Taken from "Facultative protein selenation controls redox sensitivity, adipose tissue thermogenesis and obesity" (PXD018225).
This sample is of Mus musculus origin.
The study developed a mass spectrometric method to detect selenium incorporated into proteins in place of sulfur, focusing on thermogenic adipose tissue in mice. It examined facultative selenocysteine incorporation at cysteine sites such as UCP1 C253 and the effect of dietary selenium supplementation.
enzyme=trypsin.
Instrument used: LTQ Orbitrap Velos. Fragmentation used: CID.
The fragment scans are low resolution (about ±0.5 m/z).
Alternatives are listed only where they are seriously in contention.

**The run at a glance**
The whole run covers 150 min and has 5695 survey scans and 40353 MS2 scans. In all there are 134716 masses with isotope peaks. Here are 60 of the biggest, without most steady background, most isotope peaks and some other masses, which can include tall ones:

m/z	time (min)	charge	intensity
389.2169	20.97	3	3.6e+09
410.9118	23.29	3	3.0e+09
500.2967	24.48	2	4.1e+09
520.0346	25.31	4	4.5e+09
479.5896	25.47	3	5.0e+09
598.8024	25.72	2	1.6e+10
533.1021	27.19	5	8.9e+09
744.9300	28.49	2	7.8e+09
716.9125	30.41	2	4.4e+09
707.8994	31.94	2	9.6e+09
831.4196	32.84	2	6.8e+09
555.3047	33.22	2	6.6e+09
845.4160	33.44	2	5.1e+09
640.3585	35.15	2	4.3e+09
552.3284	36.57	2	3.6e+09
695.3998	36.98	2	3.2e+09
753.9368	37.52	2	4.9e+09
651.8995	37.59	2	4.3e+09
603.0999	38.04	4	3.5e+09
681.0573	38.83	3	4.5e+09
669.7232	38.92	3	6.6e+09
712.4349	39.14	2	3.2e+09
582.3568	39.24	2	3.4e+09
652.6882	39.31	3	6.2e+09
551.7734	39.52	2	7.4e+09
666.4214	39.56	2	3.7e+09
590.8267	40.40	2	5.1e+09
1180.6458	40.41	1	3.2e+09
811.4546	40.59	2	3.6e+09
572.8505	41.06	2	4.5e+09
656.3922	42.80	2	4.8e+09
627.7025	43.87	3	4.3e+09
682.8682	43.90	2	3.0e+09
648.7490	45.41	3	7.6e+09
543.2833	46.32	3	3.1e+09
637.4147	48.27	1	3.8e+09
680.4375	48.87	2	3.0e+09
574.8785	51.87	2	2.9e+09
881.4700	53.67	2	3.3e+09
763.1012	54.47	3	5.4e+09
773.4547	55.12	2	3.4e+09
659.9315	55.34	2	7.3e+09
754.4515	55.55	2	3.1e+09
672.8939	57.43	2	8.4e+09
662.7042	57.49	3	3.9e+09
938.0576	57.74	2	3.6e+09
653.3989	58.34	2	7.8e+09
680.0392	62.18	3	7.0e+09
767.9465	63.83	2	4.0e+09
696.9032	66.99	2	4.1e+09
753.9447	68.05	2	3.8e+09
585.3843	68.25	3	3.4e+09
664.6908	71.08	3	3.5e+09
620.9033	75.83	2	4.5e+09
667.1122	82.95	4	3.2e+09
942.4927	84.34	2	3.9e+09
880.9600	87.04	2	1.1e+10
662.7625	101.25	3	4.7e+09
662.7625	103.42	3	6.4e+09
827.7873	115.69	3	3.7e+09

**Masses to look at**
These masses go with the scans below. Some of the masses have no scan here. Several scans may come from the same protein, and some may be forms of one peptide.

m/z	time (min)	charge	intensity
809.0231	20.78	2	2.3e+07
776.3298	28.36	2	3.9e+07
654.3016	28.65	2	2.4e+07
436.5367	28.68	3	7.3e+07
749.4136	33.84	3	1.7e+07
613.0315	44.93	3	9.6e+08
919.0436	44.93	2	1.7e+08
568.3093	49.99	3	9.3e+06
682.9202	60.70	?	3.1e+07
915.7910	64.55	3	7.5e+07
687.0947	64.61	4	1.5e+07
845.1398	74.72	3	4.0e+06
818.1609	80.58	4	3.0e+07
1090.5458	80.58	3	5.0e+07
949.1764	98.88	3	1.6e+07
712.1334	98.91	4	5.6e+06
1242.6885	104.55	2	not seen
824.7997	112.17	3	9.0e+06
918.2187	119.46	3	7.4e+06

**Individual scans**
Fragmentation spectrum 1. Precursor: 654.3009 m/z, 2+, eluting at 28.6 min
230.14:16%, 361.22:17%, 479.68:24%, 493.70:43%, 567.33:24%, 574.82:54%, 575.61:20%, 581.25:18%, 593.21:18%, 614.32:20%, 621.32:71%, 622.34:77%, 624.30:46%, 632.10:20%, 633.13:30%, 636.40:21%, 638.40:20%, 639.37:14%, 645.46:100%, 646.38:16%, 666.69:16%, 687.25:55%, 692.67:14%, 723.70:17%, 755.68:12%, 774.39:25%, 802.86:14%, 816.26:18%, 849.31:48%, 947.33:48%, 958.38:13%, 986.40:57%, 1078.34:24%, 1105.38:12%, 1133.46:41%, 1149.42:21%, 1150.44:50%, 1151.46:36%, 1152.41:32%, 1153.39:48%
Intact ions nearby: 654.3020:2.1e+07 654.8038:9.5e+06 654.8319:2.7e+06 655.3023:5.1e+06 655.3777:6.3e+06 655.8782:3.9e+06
Explained peaks: y4 at 687.25; y5 at 816.26; y6 at 947.33; b1 at 361.22; b3 at 621.32; b4 at 849.31; b5 at 986.40; b5++ at 493.70; b6 at 1133.46; b6++ at 567.33; a3 at 593.21; a5 at 958.38; prec-H2O++ at 645.46
Best hit: (tmt)-MMEC(nem)HFR (almost certain)

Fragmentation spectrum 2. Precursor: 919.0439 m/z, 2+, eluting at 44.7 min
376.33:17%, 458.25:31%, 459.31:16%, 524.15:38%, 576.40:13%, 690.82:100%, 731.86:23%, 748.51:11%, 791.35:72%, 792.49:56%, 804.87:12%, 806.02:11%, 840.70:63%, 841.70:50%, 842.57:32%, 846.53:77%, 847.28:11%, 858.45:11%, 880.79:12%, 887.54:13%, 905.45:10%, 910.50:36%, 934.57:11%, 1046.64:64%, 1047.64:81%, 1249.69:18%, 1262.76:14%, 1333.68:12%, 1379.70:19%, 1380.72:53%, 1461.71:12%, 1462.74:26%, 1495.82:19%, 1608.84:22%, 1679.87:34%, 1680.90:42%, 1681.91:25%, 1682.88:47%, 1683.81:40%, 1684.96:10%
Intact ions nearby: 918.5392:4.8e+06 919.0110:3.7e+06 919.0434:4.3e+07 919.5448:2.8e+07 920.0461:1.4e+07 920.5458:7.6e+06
Explained peaks: y1 at 376.33; y3 at 576.40; y5 at 1046.64; y5++ at 524.15; y8 at 1379.70; y8++ at 690.82; b2 at 458.25; b5 at 791.35; b9 at 1461.71; b9++ at 731.86; prec-H2O++ at 910.50
Best hit: (tmt)-LDMSDLK(tmt)AEK(tmt) (highly likely)

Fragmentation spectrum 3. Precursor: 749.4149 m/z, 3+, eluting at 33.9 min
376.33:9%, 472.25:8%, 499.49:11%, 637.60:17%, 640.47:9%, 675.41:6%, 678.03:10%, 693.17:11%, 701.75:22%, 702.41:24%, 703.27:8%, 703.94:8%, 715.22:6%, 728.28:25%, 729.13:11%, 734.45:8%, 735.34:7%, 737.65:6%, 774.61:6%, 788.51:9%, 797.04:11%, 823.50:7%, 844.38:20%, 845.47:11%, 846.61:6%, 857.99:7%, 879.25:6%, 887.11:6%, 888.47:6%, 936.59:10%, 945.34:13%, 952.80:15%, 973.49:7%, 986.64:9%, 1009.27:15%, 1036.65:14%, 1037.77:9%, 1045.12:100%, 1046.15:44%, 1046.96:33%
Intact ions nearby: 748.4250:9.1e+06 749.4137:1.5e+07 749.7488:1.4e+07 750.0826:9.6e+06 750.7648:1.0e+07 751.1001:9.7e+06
Explained peaks: y1 at 376.33; y3 at 640.47; y4++ at 499.49; y6++ at 637.60; y7++ at 701.75; y9++ at 823.50; y11++ at 952.80; b2 at 472.25; b5 at 844.38; b6 at 973.49; b5 iso1 at 845.47
Best hit: (tmt)-LEEQDEFEK(tmt)TYK(tmt) (almost certain)

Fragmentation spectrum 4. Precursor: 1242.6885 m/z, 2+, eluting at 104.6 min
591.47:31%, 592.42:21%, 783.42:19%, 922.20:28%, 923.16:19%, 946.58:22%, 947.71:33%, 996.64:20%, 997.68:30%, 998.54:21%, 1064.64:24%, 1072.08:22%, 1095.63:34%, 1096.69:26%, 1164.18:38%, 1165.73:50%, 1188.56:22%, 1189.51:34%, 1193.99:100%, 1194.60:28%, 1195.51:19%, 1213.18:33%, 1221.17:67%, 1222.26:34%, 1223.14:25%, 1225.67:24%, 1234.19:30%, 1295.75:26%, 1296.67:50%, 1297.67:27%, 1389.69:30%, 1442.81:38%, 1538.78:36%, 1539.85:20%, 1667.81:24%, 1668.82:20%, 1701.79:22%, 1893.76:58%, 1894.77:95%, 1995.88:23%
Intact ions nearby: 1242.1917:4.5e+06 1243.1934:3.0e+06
Explained peaks: y4 at 783.42; y6 at 996.64; y7 at 1095.63; y9 at 1295.75; y15++ at 997.68; b3 at 591.47; b6 at 946.58; b8 at 1188.56; y7 iso1 at 1096.69
Best hit: (tmt)-IFTPEELEAEVGRYPFK(tmt) via the M+1 peak (highly likely)

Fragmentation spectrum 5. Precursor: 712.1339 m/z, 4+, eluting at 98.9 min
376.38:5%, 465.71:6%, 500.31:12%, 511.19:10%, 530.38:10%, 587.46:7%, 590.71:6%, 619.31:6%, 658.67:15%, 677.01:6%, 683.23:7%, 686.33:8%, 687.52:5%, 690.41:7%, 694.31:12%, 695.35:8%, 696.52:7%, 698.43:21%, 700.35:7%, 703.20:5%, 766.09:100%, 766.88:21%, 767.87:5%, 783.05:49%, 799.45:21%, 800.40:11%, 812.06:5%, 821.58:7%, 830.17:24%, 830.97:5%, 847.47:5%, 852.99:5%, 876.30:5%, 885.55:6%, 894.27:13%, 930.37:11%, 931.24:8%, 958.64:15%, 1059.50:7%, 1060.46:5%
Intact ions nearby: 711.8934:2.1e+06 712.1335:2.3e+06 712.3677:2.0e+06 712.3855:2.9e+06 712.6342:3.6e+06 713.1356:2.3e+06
Explained peaks: y4 at 500.31; y8++ at 587.46; y11++ at 766.09; y11+++ at 511.19; y12++ at 830.17; y13++ at 894.27; y14++ at 958.64; b4 at 686.33; b5 at 799.45; b6 at 930.37; b7 at 1059.50; b7++ at 530.38; b5 iso1 at 800.40; b6 iso1 at 931.24; b7 iso1 at 1060.46
Best hit: (tmt)-IPMDIMEQQPFLSDNK(tmt)PLDR (highly likely)

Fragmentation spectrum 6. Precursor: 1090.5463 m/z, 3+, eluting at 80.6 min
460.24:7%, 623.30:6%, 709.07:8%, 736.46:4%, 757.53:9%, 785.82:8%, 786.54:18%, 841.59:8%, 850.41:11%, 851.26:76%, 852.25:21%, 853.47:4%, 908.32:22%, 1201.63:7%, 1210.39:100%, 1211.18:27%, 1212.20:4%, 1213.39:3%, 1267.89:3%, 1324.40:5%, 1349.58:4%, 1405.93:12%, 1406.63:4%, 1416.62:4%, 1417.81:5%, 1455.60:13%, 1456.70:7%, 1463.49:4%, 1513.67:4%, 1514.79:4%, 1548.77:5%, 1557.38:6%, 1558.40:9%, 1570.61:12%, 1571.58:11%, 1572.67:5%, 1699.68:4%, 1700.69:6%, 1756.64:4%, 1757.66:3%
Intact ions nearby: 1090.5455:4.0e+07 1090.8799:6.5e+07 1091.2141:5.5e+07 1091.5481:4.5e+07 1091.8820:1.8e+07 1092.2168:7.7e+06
Explained peaks: y4 at 623.30; y9++ at 709.07; y10++ at 757.53; y13++ at 908.32; y18++ at 1210.39; y19++ at 1267.89; y20++ at 1349.58; y22++ at 1463.49; b4 at 736.46; b5 at 851.26; b10 at 1455.60; b11 at 1570.61; b12 at 1699.68; b13 at 1756.64; b19++ at 1324.40; y12++ or b12++ at 850.41; y21++ or b20++ at 1405.93; b5 iso1 at 852.25; b10 iso1 at 1456.70; b11 iso1 at 1571.58; b13 iso1 at 1757.66
Best hit: (tmt)-DDLYDPTYQDDEGPPPK(tmt)LEYVWR (highly likely)

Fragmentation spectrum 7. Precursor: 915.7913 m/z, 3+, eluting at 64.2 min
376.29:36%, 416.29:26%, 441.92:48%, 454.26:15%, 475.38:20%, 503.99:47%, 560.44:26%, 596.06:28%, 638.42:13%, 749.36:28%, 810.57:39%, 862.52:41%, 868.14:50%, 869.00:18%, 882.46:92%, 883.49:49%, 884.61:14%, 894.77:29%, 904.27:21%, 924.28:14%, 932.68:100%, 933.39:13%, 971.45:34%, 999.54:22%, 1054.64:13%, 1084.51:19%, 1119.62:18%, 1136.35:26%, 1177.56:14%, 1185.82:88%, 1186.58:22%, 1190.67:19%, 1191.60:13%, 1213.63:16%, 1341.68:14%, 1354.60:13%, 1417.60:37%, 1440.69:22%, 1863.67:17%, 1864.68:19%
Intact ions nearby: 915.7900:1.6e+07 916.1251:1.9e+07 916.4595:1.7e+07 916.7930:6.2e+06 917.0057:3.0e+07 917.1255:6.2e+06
Explained peaks: y1 at 376.29; y2 at 475.38; y3 at 638.42; y5 at 882.46; y5++ at 441.92; y8 at 1354.60; b5++ at 454.26; b6++ at 503.99; b7 at 1119.62; b7++ at 560.44; b8 at 1190.67; b8++ at 596.06; b11++ at 810.57; b12++ at 868.14; b13 at 1863.67; b13++ at 932.68; b15++ at 1054.64; b16++ at 1136.35; b17++ at 1185.82; y5 iso1 at 883.49; b8 iso1 at 1191.60; b13 iso1 at 1864.68
Best hit: (tmt)-QAHLC(nem)VLASNC(nem)DEPM(ox)YVK(tmt) (almost certain)

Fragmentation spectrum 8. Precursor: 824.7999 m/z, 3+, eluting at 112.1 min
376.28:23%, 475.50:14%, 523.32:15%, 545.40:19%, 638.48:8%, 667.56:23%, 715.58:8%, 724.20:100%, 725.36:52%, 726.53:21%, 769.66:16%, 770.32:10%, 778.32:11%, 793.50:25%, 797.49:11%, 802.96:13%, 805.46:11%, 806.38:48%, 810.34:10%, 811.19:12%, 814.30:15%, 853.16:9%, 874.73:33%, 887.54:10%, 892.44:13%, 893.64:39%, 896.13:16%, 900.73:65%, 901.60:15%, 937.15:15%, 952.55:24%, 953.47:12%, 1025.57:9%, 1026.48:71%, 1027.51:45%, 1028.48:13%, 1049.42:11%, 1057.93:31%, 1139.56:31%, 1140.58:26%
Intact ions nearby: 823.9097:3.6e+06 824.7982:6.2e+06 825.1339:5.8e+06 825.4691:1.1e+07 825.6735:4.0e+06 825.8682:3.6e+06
Explained peaks: y1 at 376.28; y3 at 638.48; y4 at 725.36; y6 at 952.55; y7++ at 545.40; y9++ at 667.56; y10++ at 724.20; b6 at 1026.48; b7 at 1139.56; b12++ at 874.73; b15++ at 1049.42; y15+++ or y10-NH3++ at 715.58; y4 iso1 at 726.53; y6 iso1 at 953.47; b6 iso1 at 1027.51; b7 iso1 at 1140.58
Best hit: (tmt)-VC(nem)QILDIPFHQVSYVK(tmt) (almost certain)

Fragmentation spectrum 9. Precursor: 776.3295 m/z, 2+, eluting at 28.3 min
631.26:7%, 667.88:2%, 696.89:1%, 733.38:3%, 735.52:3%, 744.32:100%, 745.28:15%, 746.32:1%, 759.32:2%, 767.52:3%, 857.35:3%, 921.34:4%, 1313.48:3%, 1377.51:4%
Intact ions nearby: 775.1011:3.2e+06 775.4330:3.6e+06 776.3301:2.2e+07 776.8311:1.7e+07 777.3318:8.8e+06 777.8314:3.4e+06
Explained peaks: b5 at 921.34; b8 at 1377.51; prec-H2O++ at 767.52
Best hit: (tmt)-SNC(nem)M(ox)DC(nem)LDR (highly likely)

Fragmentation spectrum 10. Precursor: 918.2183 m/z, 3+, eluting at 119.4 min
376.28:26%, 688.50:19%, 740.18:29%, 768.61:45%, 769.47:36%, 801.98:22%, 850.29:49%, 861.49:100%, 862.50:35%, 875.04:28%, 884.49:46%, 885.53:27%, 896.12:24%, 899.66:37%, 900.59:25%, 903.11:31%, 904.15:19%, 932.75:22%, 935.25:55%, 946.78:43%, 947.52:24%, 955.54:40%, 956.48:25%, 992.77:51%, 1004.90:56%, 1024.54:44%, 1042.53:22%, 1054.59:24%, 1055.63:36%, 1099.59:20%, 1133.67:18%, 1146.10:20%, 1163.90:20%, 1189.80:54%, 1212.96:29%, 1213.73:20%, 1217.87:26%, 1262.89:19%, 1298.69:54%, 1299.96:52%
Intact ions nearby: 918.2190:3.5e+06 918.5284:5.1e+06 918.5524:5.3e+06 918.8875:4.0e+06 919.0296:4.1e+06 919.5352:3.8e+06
Explained peaks: y1 at 376.28; y5 at 861.49; y8++ at 740.18; y9++ at 768.61; y10++ at 850.29; y11++ at 899.66; y12++ at 935.25; y13++ at 992.77; y14++ at 1042.53; y17++ at 1212.96; b6 at 884.49; b7 at 955.54; b8 at 1054.59; b13++ at 946.78; y5 iso1 at 862.50; b6 iso1 at 885.53; b7 iso1 at 956.48
Best hit: (tmt)-VVELVDAVYGPYK(tmt)PFQLK(tmt) (almost certain)

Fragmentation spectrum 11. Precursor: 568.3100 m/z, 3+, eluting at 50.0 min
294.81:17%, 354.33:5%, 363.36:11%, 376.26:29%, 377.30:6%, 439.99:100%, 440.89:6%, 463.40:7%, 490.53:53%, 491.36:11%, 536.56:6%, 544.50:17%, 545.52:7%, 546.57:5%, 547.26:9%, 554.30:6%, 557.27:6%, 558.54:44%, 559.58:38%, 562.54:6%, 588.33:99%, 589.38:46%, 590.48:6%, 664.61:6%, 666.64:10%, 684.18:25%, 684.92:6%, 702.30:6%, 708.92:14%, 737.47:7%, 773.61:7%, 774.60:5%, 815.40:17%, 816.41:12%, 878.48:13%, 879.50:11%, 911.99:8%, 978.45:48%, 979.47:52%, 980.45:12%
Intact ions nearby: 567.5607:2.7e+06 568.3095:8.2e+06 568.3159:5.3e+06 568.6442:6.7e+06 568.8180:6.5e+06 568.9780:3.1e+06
Explained peaks: y1 at 376.26; y3 at 588.33; y3++ at 294.81; y4++ at 363.36; b3 at 702.30; b4 at 815.40; b5 at 978.45; b6++ at 558.54; y4-H2O++ at 354.33; y1 iso1 at 377.30; y3 iso1 at 589.38
Best hit: (tmt)-LC(nem)MLYHPDK(tmt) (almost certain)

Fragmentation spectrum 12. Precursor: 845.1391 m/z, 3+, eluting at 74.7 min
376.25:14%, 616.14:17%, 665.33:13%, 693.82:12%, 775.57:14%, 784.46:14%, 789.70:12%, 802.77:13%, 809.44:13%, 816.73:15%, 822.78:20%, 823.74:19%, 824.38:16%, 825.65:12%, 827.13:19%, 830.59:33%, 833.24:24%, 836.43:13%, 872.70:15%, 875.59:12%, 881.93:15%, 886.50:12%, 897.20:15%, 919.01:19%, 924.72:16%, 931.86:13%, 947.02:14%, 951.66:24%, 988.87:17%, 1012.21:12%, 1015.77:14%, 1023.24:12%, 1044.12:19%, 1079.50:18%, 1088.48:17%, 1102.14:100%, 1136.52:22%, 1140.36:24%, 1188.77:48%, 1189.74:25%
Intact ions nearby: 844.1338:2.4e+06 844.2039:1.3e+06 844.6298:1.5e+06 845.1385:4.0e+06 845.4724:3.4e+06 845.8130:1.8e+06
Explained peaks: y1 at 376.25; y6 at 1015.77; y10++ at 775.57; y12++ at 875.59; y16++ at 1102.14; b5 at 784.46; b12++ at 816.73; b16++ at 1079.50
Best hit: (tmt)-TPEQVAEEEYLLQELRK(tmt) (highly likely)

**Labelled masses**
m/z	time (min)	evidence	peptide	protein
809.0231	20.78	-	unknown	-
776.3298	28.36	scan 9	(tmt)-SNC(nem)M(ox)DC(nem)LDR	Sacm1l
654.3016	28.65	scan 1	(tmt)-MMEC(nem)HFR	Trmu
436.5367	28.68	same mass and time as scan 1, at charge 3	(tmt)-MMEC(nem)HFR	Trmu
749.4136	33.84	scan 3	(tmt)-LEEQDEFEK(tmt)TYK(tmt)	Sacm1l
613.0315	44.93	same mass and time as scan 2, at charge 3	(tmt)-LDMSDLK(tmt)AEK(tmt)	Scd2 (or a close relative)
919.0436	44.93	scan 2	(tmt)-LDMSDLK(tmt)AEK(tmt)	Scd2 (or a close relative)
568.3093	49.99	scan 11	(tmt)-LC(nem)MLYHPDK(tmt)	Dnajc11
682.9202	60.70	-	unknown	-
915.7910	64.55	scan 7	(tmt)-QAHLC(nem)VLASNC(nem)DEPM(ox)YVK(tmt)	Rps12
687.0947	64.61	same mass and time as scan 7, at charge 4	(tmt)-QAHLC(nem)VLASNC(nem)DEPM(ox)YVK(tmt)	Rps12
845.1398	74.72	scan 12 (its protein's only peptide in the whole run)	(tmt)-TPEQVAEEEYLLQELRK(tmt)	Dmap1 (rests on one peptide)
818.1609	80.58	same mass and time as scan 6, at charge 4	(tmt)-DDLYDPTYQDDEGPPPK(tmt)LEYVWR	Scd2
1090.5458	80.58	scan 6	(tmt)-DDLYDPTYQDDEGPPPK(tmt)LEYVWR	Scd2
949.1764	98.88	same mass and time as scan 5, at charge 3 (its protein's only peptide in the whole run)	(tmt)-IPMDIMEQQPFLSDNK(tmt)PLDR	Slc4a4 (rests on one peptide)
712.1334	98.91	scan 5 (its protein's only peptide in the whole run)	(tmt)-IPMDIMEQQPFLSDNK(tmt)PLDR	Slc4a4 (rests on one peptide)
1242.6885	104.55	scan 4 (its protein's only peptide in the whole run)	(tmt)-IFTPEELEAEVGRYPFK(tmt) via the M+1 peak	Hspa13 (rests on one peptide)
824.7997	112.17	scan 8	(tmt)-VC(nem)QILDIPFHQVSYVK(tmt)	Trmu
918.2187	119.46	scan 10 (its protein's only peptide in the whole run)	(tmt)-VVELVDAVYGPYK(tmt)PFQLK(tmt)	Cog7 (rests on one peptide)

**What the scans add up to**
- Scans 1 and 8: 2 peptides of Mitochondrial tRNA-specific 2-thiouridylase 1 (Trmu, Q9DAT5). These scans cover residues 60-75 and 326-332 of its 417 residues.
- Scans 2 and 6: 2 peptides of Stearoyl-CoA desaturase 2 (Scd2, P13011). These scans cover residues 51-73 and 199-208 of its 358 residues. 1 of the peptides could also come from a close relative.
- Scans 3 and 9: 2 peptides of Phosphatidylinositol-3-phosphatase SAC1 (Sacm1l, Q9EP69). These scans cover residues 387-395 and 424-435 of its 587 residues.